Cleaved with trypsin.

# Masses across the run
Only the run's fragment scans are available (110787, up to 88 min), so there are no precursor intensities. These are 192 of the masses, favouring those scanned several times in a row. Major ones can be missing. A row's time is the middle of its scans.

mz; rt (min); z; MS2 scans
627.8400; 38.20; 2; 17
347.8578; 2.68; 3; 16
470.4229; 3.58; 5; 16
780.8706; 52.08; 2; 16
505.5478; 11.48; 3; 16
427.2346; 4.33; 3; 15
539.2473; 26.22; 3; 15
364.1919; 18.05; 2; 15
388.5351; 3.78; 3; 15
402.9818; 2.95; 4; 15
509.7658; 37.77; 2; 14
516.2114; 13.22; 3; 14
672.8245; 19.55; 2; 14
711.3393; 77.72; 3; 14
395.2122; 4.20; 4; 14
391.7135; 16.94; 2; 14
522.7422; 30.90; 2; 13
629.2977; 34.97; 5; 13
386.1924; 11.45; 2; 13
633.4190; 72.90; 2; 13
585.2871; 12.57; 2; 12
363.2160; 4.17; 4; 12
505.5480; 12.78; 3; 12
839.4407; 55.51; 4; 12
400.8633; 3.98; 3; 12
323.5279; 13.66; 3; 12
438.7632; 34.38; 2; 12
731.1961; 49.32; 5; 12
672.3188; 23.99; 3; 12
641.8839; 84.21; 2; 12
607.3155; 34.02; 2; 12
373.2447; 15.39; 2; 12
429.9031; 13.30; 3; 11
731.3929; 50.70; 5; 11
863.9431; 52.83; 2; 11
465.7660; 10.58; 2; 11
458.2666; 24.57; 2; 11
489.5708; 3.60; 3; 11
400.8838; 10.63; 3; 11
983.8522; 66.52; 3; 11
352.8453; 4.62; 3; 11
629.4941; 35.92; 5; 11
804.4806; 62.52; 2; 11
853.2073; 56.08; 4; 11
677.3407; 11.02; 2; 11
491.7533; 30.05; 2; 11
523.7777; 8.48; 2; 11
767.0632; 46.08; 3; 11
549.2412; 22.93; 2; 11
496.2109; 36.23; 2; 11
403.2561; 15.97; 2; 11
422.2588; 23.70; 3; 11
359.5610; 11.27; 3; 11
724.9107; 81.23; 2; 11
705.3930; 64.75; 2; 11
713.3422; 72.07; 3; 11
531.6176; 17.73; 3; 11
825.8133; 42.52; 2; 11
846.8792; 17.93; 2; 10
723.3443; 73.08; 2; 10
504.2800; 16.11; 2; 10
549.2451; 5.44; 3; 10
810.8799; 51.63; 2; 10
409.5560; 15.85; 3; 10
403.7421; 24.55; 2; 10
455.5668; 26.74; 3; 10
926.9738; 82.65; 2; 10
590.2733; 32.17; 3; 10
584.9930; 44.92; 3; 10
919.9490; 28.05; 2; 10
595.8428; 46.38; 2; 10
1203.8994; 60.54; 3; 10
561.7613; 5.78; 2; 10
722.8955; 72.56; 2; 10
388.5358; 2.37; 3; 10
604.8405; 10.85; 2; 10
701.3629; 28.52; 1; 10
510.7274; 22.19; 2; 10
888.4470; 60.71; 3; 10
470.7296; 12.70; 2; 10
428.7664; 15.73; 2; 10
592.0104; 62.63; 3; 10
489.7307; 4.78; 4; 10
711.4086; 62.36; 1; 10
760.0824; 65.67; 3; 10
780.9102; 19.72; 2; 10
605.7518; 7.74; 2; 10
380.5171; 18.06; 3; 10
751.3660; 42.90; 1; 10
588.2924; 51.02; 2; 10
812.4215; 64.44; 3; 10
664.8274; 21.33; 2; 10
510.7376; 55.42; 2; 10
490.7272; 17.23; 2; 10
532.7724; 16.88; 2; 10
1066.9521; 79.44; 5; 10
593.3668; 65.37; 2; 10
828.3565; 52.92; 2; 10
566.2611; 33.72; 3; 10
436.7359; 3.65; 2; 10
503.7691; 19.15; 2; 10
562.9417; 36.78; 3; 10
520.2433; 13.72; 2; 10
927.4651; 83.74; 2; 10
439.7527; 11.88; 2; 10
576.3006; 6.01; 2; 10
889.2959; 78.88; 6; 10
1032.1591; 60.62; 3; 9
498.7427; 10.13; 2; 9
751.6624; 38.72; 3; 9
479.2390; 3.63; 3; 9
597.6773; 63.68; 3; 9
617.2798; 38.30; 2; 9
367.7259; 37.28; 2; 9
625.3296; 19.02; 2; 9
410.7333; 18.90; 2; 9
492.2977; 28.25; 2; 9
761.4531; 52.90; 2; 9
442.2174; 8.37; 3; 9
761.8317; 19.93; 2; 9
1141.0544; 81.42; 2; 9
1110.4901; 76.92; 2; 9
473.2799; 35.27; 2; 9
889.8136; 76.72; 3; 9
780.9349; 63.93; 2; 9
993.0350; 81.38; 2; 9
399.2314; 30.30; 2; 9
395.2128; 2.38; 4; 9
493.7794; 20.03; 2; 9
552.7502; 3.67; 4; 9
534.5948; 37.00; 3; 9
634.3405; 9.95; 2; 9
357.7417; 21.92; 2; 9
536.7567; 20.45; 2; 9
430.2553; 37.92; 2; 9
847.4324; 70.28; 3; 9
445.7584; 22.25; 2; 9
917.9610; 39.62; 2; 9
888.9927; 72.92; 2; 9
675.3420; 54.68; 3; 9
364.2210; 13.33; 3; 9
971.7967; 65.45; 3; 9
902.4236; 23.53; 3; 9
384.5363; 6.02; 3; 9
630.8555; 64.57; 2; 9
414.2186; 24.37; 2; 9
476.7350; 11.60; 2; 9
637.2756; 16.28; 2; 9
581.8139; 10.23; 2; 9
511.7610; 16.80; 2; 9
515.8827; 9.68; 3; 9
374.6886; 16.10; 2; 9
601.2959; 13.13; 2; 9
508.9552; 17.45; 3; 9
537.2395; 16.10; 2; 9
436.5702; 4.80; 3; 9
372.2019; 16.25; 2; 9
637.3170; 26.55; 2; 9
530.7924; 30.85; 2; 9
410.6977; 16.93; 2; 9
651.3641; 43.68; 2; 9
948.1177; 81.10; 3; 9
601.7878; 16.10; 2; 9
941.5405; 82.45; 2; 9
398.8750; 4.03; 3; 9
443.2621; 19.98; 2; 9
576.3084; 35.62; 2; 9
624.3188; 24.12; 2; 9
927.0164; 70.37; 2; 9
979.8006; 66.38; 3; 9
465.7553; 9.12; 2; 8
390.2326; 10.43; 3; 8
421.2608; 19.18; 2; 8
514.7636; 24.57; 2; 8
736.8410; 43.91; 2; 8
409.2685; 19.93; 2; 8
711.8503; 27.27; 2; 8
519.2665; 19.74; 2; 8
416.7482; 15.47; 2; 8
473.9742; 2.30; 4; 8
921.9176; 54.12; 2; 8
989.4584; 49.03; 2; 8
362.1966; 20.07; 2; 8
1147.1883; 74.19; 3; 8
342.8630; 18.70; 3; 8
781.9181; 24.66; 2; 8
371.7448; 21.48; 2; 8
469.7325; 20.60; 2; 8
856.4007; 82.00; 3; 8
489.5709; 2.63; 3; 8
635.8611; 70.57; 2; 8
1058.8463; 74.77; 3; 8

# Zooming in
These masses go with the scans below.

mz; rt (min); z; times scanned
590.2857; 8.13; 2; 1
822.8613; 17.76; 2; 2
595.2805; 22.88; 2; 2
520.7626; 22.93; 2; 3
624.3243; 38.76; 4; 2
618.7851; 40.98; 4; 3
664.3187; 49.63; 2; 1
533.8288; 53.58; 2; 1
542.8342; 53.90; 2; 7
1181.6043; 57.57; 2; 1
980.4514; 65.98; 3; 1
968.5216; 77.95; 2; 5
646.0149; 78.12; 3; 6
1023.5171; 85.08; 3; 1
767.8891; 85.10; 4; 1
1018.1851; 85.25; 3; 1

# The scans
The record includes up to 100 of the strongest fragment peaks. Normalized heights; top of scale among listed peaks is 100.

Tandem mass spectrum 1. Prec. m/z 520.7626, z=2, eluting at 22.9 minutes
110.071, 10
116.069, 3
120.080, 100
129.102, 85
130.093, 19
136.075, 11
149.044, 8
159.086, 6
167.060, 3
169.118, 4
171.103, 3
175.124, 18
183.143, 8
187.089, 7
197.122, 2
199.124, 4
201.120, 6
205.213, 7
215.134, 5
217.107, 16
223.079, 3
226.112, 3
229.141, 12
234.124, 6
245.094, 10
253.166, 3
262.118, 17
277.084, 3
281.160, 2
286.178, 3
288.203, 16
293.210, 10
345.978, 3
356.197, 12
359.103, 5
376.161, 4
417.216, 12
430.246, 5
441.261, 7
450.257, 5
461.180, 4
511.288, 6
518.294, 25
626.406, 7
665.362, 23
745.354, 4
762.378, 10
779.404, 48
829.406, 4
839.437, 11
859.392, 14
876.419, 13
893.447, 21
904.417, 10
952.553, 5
Assigned peaks: imm F 120.080 | y6 779.404 | y4 518.294 | y5 665.362 | y7 893.447 | b2 262.118 | y2 288.203 | y7-NH3 876.419 | y6-NH3 762.378 | b2-NH3 245.094 | a2 234.124 | b3 376.161
Proposed sequence: FNNFTEIR
Probability correct: 99%

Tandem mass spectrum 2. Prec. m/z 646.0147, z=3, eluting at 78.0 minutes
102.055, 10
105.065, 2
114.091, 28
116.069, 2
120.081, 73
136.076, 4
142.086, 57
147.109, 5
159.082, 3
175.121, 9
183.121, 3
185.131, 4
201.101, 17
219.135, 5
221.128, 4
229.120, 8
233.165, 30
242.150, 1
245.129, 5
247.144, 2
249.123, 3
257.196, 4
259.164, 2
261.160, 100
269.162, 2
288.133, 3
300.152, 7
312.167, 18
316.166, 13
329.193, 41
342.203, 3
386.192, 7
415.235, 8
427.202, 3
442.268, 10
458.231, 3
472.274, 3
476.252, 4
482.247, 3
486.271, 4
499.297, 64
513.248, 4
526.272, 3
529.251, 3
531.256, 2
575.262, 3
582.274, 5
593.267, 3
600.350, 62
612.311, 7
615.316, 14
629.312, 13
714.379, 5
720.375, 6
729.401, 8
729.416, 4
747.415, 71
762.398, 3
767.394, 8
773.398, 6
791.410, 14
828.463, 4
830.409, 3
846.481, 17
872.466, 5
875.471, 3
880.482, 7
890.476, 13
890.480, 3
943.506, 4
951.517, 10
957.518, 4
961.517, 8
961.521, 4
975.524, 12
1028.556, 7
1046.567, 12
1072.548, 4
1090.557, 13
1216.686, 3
Assigned peaks: b2 261.160 | imm F 120.081 | y7 747.415 | y5 499.297 | y6 600.350 | y3 329.193 | a2 233.165 | y3-NH3 312.167 | y8 846.481 | b7 791.410 | int PFAVAE 615.316 | b10 1090.557 | int PFA 316.166 | b8 890.476 | y9 975.524 | y10 1046.567 | imm E 102.055 | y1 175.121 | y7-H2O 729.401 | y8-NH3^2 415.235 | b9 961.517 | y10-H2O 1028.556 | b6 720.375 | b7-H2O 773.398 | int PF 245.129 | b8-H2O 872.466 | y8-H2O 828.463 | b10-H2O 1072.548 | b4 476.252 | int PFAVA 486.271 | y9-H2O 957.518 | int FT-CO 221.128 | b9-H2O 943.506 | int FT 249.123 | y12 1216.686 | int VF 247.144 | int AVA 242.150
Proposed sequence: FLSQPFAVAEVFTGIPGR
Probability correct: 99%
Likely co-fragmented peptide: IDIAIDSTGIFK/2 at m/z 646.86, with b2 229.120 | b3 342.203 | y7 767.394 | y8 880.482 | y9 951.517

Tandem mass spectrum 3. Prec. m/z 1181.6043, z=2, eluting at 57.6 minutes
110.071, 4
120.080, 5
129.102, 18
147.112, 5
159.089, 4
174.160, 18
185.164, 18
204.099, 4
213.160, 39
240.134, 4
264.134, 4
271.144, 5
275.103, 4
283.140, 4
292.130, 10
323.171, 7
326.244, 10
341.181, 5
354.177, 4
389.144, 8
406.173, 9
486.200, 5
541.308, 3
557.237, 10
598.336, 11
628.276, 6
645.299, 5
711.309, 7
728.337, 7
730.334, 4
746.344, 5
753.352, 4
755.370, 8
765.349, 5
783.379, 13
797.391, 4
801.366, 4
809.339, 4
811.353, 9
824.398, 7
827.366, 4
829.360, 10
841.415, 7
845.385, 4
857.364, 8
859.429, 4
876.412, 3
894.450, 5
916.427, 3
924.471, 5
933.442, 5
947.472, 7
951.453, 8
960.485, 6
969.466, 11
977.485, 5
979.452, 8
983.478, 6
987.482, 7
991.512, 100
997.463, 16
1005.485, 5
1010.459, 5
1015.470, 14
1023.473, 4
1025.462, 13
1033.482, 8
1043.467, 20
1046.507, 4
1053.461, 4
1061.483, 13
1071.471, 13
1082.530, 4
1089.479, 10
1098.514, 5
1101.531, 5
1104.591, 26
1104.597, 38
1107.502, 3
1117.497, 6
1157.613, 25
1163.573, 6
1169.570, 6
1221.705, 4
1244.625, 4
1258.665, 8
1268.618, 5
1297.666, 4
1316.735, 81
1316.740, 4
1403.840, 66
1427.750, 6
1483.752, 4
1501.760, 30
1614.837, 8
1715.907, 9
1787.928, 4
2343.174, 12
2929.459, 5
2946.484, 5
Assigned peaks: none
Proposed sequence: unassigned

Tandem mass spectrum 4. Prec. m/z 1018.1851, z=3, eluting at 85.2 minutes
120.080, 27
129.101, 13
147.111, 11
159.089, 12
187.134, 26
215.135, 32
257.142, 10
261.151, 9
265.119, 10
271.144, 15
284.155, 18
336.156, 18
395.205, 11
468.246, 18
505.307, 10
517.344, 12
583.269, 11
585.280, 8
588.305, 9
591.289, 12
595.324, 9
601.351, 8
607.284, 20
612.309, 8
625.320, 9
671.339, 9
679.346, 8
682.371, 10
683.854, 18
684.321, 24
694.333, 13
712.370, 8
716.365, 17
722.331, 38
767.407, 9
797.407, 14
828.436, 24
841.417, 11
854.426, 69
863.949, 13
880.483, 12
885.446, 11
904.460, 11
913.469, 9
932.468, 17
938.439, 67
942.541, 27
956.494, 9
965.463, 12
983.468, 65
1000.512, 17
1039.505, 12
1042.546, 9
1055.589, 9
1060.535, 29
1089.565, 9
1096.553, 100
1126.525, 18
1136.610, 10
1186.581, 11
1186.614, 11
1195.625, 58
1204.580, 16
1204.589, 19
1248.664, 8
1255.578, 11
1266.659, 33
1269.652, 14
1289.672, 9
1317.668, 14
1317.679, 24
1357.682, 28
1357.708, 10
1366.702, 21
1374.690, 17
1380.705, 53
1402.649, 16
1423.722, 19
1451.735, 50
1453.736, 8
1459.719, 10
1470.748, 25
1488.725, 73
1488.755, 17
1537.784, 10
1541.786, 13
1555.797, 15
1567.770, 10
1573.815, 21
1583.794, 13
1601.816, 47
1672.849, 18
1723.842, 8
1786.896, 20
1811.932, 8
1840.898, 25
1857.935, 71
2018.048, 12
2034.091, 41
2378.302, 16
Assigned peaks: y10 1096.553 | b14 1488.725 | b18 1857.935 | y8 854.426 | y9 983.468 | y11 1195.625 | y13 1380.705 | y14 1451.735 | b15 1601.816 | b6 722.331 | y12 1266.659 | b9 1060.535 | imm F 120.080 | b18-NH3 1840.898 | y6 684.321 | a15 1573.815 | b17 1786.896 | y4 468.246 | b16 1672.849 | b13 1374.690 | b8 932.468 | b11 1204.580 | b12 1317.668 | y7 797.407 | b15-H2O 1583.794 | y1-H2O 129.101 | a6 694.333 | y9-H2O 965.463 | int PENLH 591.289 | y1 147.111 | y5 583.269 | b11-H2O 1186.581 | b17-NH3^2 885.446 | a12 1289.672 | y12-NH3^2 625.320 | b28^2 1453.736
Proposed sequence: MPENLHPLQSGIGNIANAVIEGLTDSSFK
Probability correct: 99%
Likely co-fragmented peptide: TIVWNGPPGVFEFDIFAK/2 at m/z 1019.03, with y11 1269.652 | y12 1366.702 | y13 1423.722 | y15 1723.842

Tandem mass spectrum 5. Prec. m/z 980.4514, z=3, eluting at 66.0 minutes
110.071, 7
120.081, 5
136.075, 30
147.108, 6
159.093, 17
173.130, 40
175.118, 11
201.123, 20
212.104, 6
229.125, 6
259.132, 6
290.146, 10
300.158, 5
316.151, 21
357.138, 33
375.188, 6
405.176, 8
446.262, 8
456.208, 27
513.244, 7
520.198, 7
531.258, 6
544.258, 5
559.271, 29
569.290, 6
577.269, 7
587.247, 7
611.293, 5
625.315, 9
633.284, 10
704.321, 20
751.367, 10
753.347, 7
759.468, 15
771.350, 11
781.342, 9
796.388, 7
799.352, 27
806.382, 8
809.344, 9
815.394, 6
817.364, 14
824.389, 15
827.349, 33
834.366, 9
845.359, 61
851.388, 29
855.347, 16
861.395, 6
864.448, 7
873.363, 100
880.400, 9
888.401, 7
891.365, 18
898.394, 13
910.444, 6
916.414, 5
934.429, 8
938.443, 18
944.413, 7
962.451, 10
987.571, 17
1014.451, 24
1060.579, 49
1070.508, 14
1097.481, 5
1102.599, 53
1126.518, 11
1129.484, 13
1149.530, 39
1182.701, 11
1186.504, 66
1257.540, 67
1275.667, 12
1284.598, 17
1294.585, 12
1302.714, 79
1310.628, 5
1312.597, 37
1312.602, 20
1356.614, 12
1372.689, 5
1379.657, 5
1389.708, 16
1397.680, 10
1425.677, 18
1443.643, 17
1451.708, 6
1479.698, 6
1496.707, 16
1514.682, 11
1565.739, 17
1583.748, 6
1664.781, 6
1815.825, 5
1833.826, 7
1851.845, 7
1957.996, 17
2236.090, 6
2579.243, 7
Assigned peaks: y11 1257.540 | y10 1186.504 | b10 1149.530 | b11 1312.597 | imm Y 136.075 | y7 851.388 | y8 1014.451 | y6 704.321 | b12 1425.677 | b8 938.443 | imm W 159.093 | b14-H2O 1565.739 | a11 1284.598 | y13 1443.643 | b13 1496.707 | y9 1129.484 | b11-H2O 1294.585 | y12 1356.614 | y14 1514.682 | y1 175.118 | y2 290.146 | a12 1397.680 | y5 633.284 | b5 625.315 | y7-NH3 834.366 | y3 405.176 | y4 520.198 | imm H 110.071 | y17-NH3^2 944.413 | b14 1583.748 | a8 910.444 | b13-NH3 1479.698 | b15-H2O 1664.781 | int ALD 300.158 | imm F 120.081
Proposed sequence: WSLTHPSEPNYLASVAGDYFALDDDR
Probability correct: 99%

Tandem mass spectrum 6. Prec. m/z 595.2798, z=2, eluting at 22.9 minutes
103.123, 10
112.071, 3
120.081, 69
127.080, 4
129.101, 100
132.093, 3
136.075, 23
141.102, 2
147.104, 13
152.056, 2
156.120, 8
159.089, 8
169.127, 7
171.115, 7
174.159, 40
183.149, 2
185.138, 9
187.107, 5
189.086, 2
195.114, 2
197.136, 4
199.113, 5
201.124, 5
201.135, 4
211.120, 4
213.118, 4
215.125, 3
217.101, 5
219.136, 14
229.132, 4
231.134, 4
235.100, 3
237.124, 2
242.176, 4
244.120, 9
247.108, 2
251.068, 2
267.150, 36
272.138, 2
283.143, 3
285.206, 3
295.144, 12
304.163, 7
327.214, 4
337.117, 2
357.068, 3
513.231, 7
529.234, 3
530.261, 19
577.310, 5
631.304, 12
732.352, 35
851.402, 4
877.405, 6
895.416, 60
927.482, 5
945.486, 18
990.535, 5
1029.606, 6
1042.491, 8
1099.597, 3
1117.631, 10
Assigned peaks: imm F 120.081 | y7 895.416 | a2 267.150 | y6 732.352 | imm Y 136.075 | y4 530.261 | y5 631.304 | b2 295.144 | y8 1042.491 | y2 304.163 | y4-NH3 513.231 | y7-H2O 877.405
Proposed sequence: FFYTTPEER
Probability correct: 99%

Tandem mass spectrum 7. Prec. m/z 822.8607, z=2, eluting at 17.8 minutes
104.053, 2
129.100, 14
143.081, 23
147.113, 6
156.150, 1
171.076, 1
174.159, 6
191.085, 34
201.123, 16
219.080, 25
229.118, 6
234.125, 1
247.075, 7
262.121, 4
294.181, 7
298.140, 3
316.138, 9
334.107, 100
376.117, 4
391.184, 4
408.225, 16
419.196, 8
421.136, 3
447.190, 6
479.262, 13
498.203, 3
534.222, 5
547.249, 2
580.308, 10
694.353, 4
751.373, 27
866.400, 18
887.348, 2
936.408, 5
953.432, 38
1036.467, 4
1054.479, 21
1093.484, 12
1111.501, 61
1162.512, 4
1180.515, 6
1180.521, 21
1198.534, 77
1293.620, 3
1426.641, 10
Assigned peaks: b3 334.107 | y12 1198.534 | y11 1111.501 | y9 953.432 | a2 191.085 | y7 751.373 | b2 219.080 | y12-H2O 1180.521 | y10 1054.479 | y8 866.400 | int LS 201.123 | y3 408.225 | y4 479.262 | y11-H2O 1093.484 | y5 580.308 | y14 1426.641 | a4 419.196 | y2 294.181 | int MD 247.075 | b4 447.190 | int DL 229.118 | y1 147.113 | b5 534.222 | y9-NH3 936.408 | y10-H2O 1036.467 | y6 694.353 | imm M 104.053 | y11-H2O^2 547.249
Proposed sequence: SMDLSGTSDGNTANFK
Probability correct: 99%

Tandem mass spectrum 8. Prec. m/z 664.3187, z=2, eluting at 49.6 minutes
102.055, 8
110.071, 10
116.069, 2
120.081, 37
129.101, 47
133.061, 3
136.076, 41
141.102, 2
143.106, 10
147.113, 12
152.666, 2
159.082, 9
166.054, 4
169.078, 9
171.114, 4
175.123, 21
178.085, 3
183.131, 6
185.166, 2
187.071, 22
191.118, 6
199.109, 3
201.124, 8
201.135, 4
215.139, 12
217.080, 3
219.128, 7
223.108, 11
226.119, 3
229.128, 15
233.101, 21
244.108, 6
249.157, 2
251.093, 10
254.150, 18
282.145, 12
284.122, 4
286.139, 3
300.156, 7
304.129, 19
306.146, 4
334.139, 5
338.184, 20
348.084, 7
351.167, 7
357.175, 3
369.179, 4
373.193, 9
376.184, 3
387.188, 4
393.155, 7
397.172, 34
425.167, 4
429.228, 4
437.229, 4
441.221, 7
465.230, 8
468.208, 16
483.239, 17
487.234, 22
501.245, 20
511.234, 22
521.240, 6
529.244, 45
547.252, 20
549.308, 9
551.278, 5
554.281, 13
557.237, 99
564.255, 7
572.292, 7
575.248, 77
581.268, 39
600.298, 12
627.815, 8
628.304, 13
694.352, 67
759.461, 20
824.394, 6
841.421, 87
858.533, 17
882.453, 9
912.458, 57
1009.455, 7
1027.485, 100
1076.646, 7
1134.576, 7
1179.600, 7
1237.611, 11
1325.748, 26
Assigned peaks: y8 1027.485 | y6 841.421 | y5 694.352 | y7 912.458 | imm Y 136.076 | y4 581.268 | imm F 120.081 | b4-H2O 397.172 | b2 187.071 | y2 338.184 | b5-H2O 468.208 | b3-H2O 282.145 | a1 102.055 | b3 300.156 | y6-NH3 824.394 | int DAF 334.139 | int GID 286.139 | int LNE 357.175
Proposed sequence: EGIDAFLNEYR via the M+1 peak
Probability correct: 99%

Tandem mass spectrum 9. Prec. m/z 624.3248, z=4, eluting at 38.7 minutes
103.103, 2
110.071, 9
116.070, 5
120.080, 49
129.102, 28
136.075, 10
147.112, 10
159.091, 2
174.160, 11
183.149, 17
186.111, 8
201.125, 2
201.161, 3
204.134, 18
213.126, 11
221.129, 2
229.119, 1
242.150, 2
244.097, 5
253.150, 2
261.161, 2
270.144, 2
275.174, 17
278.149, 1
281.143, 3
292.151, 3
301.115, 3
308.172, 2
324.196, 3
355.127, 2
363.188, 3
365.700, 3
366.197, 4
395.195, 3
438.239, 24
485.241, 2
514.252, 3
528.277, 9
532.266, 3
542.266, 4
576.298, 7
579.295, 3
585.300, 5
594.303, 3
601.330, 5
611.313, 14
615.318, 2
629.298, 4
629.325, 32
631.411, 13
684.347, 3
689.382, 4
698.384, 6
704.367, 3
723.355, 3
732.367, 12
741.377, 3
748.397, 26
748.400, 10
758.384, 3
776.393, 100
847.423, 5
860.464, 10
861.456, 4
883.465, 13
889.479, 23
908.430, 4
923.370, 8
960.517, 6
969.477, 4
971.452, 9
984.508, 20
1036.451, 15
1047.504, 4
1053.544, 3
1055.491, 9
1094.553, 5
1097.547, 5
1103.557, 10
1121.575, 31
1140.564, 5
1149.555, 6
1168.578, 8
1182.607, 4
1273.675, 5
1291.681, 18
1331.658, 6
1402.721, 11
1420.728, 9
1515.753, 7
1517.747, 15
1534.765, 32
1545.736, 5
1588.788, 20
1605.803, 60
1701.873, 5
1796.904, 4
Assigned peaks: b6 776.393 | y15 1605.803 | imm F 120.080 | y14 1534.765 | b5 629.325 | y10 1121.575 | y1-H2O 129.102 | y4 438.239 | b7 889.479 | y15-NH3 1588.788 | y9 984.508 | y12 1291.681 | y2 204.134 | y3 275.174 | y14-NH3 1517.747 | b5-H2O 611.313 | y8 883.465 | y13-H2O 1402.721 | imm Y 136.075 | y1 147.112 | a6 748.400 | y10-H2O 1103.557 | b4 528.277 | imm H 110.071 | y13 1420.728 | y6 698.384 | b8 960.517 | a5 601.330 | y16-NH3 1701.873 | y12-H2O 1273.675 | b16 1796.904 | int NEG 301.115 | b6-H2O 758.384 | int GLH 308.172 | int FI 261.161
Proposed sequence: LREETFIANEGLHTGQFIYAGK
Probability correct: 99%

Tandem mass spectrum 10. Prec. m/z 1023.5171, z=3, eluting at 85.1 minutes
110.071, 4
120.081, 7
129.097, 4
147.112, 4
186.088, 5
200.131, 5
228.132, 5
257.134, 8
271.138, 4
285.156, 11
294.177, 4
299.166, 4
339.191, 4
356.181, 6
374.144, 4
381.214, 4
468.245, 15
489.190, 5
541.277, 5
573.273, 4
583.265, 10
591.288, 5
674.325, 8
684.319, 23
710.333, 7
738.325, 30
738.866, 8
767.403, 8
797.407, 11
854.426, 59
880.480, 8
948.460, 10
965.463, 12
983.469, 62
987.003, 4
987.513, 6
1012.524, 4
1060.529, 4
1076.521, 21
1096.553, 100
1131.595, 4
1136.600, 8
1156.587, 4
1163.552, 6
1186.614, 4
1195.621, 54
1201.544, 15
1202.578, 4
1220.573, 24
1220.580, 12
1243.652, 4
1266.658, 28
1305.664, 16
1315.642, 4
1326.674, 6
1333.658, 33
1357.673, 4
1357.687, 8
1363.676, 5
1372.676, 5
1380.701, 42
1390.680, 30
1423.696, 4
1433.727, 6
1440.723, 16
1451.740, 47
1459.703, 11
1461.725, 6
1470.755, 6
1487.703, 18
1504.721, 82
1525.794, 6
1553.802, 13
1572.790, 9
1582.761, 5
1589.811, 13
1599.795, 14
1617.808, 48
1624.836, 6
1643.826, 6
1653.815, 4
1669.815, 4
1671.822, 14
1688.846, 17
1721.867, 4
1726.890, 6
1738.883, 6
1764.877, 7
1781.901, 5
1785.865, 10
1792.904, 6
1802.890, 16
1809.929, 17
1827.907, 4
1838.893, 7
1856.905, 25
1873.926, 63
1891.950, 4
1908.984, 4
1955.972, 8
Against scan 4, the neutral mass is about 16.00 Da heavier. Recurring here: that scan's y7, y8, y9, y10, y11, y12, y13 and y14. Shifted by that mass: that scan's b6 to 738.325, b8 to 948.460, b9 to 1076.521, b11 to 1220.573, b12 to 1333.658.
Assigned peaks: y10 1096.553 | b14 1504.721 | b18 1873.926 | y9 983.469 | y8 854.426 | y11 1195.621 | b15 1617.808 | y14 1451.740 | y13 1380.701 | b12 1333.658 | b6 738.325 | b13 1390.680 | y12 1266.658 | b18-NH3 1856.905 | b11 1220.573 | y6 684.319 | b9 1076.521 | b14-NH3 1487.703 | b16 1688.846 | b18-CH4SO 1809.929 | a12 1305.664 | b17 1802.890 | b14-CH4SO 1440.723 | y4 468.245 | b15-H2O 1599.795 | b16-NH3 1671.822 | a15 1589.811 | b15-CH4SO 1553.802 | y9-H2O 965.463 | y7 797.407 | int IGN 285.156 | b8 948.460 | b17-NH3 1785.865 | b19-NH3 1955.972 | b6-CH4SO 674.325 | a6 710.333 | imm F 120.081 | b19^2+i 987.513 | b28^2 1461.725 | y14-H2O 1433.727 | b10 1163.552 | b13-CH4SO 1326.674 | b17-CH4SO 1738.883 | b16-CH4SO 1624.836 | y13-NH3 1363.676 | int AN 186.088 | int PENLH 591.288 | b13-H2O 1372.676 | y1 147.112 | b19-CH4SO 1908.984 | b9-CH4SO 1012.524 | imm H 110.071 | b19^2 987.003 | y3 381.214 | b12-H2O 1315.642 | b10-H2O^2 573.273
Proposed sequence: M(ox)PENLHPLQSGIGNIANAVIEGLTDSSFK
Probability correct: 99%

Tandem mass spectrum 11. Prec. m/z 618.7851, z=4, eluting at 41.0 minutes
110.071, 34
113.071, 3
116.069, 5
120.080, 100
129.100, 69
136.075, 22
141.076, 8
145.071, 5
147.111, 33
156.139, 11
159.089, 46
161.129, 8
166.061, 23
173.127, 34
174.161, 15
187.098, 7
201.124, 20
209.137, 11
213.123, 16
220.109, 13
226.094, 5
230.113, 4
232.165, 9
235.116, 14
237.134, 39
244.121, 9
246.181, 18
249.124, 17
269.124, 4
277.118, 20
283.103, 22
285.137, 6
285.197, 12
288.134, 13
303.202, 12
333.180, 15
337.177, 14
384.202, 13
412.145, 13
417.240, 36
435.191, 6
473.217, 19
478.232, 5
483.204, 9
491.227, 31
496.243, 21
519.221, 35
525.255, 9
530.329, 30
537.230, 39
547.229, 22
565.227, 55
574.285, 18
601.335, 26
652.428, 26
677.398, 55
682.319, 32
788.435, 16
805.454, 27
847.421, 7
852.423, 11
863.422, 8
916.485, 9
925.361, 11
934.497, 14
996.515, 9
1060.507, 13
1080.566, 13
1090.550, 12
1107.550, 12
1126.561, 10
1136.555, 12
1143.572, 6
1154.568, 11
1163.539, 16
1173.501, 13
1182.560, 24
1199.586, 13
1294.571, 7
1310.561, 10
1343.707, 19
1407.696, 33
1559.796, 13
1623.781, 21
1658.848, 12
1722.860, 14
Assigned peaks: imm F 120.080 | imm W 159.089 | b2 237.134 | imm H 110.071 | y1 147.111 | y5 682.319 | imm Y 136.075 | y4 496.243 | y2-NH3 201.124 | y3 333.180 | b3 384.202 | a2 209.137 | y7 852.423 | b9^2 525.255 | b8 863.422 | b11 1294.571 | y4-H2O 478.232 | int PNG 269.124
Proposed sequence: VHFTPSHGWMNDPNGLWYDAK
Probability correct: 99%

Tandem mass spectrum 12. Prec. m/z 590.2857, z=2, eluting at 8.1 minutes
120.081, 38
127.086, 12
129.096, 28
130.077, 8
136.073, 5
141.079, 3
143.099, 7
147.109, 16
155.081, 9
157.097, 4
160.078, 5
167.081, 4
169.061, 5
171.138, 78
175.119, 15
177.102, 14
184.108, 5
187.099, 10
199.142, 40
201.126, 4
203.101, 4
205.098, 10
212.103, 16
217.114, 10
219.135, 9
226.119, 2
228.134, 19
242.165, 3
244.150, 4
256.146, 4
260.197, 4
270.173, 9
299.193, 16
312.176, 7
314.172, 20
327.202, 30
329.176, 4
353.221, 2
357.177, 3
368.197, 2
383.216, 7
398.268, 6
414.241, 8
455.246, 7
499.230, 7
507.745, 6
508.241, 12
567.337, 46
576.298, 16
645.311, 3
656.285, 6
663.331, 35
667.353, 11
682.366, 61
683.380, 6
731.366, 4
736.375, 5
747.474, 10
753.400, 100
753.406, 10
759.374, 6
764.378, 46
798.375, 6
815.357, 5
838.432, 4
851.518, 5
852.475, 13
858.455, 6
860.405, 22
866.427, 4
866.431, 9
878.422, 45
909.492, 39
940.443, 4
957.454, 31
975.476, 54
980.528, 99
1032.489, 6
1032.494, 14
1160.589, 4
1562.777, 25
Assigned peaks: y9 975.476 | y7 764.378 | y8 878.422 | imm F 120.081 | y6 663.331 | y8-H2O 860.405 | y5 576.298 | a2 177.102 | y10 1032.494 | y10-NH3^2 508.241 | b2 205.098 | b5-H2O 499.230 | y10-H2O^2 507.745 | y2 260.197
Proposed sequence: FGPNTSSDNLK
Probability correct: 99%

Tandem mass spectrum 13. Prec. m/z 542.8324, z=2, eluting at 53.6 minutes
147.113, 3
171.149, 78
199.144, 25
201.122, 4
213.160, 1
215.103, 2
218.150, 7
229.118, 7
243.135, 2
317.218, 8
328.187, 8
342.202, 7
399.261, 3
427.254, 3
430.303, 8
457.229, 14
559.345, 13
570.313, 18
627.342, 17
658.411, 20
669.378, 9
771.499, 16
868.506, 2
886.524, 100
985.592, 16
Assigned peaks: y8 886.524 | a2 171.149 | b2 199.144 | y6 658.411 | y9 985.592 | y7 771.499 | int DLVE 457.229 | y5 559.345 | y3 317.218 | int VDL 328.187 | y4 430.303 | int LVE 342.202 | int DL 229.118 | y2 218.150 | y2-NH3 201.122 | b4 427.254 | y1 147.113 | a4 399.261 | y8-H2O 868.506 | int VD 215.103 | int EL 243.135 | int LV 213.160
Proposed sequence: VVDLVELVAK
Probability correct: 99%

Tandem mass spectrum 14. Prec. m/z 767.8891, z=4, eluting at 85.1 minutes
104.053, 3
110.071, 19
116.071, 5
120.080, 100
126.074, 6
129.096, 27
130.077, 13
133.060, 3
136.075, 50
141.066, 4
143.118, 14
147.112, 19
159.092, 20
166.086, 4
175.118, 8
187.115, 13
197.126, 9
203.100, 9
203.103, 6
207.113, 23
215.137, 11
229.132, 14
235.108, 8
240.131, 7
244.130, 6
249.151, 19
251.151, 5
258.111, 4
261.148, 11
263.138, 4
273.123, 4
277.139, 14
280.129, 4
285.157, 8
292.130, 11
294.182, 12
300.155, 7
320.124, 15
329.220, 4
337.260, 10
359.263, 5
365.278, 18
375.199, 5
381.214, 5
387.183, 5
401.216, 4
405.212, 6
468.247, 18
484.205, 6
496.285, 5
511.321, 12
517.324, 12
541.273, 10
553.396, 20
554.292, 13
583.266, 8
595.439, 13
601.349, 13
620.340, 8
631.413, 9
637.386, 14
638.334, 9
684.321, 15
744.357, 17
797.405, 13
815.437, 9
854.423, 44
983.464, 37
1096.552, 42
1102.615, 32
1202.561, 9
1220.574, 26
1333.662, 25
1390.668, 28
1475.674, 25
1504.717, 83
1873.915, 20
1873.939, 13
The same neutral mass as scan 10, at another charge and at about the same time. Recurring here: that scan's y1, y3, y4, y6, y7, y8, y9 and y10.
Assigned peaks: imm F 120.080 | b14 1504.717 | y8 854.423 | y10 1096.552 | y9 983.464 | b13 1390.668 | b11 1220.574 | b12 1333.662 | int SF-CO 207.113 | b18 1873.915 | y1 147.112 | imm H 110.071 | y4 468.247 | b14-NH3^2 744.357 | y6 684.321 | y7 797.405 | y2 294.182 | int LT 215.137 | b11-H2O 1202.561 | int IGN 285.157 | y5 583.266 | int SF 235.108 | int IEG 300.155 | int LH 251.151 | y3 381.214 | imm M 104.053
Proposed sequence: M(ox)PENLHPLQSGIGNIANAVIEGLTDSSFK
Probability correct: 99%

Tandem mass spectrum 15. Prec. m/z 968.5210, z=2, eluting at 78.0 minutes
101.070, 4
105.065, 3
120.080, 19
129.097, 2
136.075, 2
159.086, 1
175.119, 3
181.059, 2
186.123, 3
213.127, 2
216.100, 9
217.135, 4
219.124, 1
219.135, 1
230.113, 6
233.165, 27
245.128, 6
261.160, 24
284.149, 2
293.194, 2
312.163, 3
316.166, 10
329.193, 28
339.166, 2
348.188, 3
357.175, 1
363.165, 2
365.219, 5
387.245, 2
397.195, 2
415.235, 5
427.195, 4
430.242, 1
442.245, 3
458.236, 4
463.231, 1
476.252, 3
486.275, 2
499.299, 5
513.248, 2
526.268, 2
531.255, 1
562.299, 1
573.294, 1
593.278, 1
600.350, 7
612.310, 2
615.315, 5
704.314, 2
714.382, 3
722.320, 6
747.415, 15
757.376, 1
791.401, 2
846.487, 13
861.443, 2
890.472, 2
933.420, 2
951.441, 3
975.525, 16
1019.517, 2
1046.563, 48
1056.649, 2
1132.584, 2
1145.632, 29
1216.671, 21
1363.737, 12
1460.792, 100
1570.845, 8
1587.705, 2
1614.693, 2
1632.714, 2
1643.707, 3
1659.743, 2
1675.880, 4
The same neutral mass as scan 2, in a different charge state and at about the same time. Shared peaks include that scan's y3, y5, y6, y7, y8, y9, y10 and y12.
Assigned peaks: y14 1460.792 | y10 1046.563 | y11 1145.632 | y3 329.193 | a2 233.165 | b2 261.160 | y12 1216.671 | imm F 120.080 | y9 975.525 | y7 747.415 | y8 846.487 | y13 1363.737 | int PFA 316.166 | int SQ 216.100 | y15-H2O 1570.845 | y6 600.350 | int PF 245.128 | y5 499.299 | int PFAV 415.235 | int PFAVAE 615.315 | imm Q 101.070 | y16 1675.880 | int PF-CO 217.135 | b4-H2O 458.236 | y3-NH3 312.163 | b3 348.188 | y1 175.119 | b4 476.252 | b7 791.401 | b8 890.472
Proposed sequence: FLSQPFAVAEVFTGIPGR
Probability correct: 99%

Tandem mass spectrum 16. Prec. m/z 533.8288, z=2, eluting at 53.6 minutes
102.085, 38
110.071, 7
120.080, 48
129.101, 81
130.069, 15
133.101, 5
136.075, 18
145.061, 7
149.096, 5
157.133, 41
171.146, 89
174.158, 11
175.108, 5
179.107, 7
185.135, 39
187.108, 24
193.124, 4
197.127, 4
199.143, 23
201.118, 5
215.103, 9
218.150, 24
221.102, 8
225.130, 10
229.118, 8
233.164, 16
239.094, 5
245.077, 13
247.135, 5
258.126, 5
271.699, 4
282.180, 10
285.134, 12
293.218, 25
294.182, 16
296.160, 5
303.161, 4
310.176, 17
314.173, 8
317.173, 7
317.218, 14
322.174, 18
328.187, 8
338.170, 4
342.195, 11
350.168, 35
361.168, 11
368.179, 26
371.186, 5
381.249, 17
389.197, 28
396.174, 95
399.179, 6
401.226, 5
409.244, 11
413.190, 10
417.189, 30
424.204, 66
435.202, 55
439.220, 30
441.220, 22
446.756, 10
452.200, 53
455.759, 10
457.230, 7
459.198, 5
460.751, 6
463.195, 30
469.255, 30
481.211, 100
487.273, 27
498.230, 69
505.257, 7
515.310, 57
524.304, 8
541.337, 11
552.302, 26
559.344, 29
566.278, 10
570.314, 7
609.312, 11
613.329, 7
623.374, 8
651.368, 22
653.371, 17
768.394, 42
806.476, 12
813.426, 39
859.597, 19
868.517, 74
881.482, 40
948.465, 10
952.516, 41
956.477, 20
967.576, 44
Assigned peaks: y1-H2O 129.101 | y8 868.517 | y9 967.576 | y5 559.344 | y2 218.150 | b2 199.143 | a4 381.249 | y3 317.218 | y5-H2O 541.337 | b4 409.244 | b3 296.160
Proposed sequence: VVD(-h2o)LVELVAK
Probability correct: 40%

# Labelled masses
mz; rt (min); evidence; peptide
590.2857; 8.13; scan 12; FGPNTSSDNLK
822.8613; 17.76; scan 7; SMDLSGTSDGNTANFK
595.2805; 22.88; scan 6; FFYTTPEER
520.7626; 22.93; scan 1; FNNFTEIR
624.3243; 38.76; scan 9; LREETFIANEGLHTGQFIYAGK
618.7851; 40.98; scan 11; VHFTPSHGWMNDPNGLWYDAK
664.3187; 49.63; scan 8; EGIDAFLNEYR via the M+1 peak
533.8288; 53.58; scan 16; VVD(-h2o)LVELVAK (only a guess)
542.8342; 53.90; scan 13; VVDLVELVAK
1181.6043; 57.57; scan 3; not assigned
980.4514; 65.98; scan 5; WSLTHPSEPNYLASVAGDYFALDDDR
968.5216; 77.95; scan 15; FLSQPFAVAEVFTGIPGR
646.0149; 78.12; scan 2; FLSQPFAVAEVFTGIPGR
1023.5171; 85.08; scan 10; M(ox)PENLHPLQSGIGNIANAVIEGLTDSSFK
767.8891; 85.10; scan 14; M(ox)PENLHPLQSGIGNIANAVIEGLTDSSFK
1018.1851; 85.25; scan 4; MPENLHPLQSGIGNIANAVIEGLTDSSFK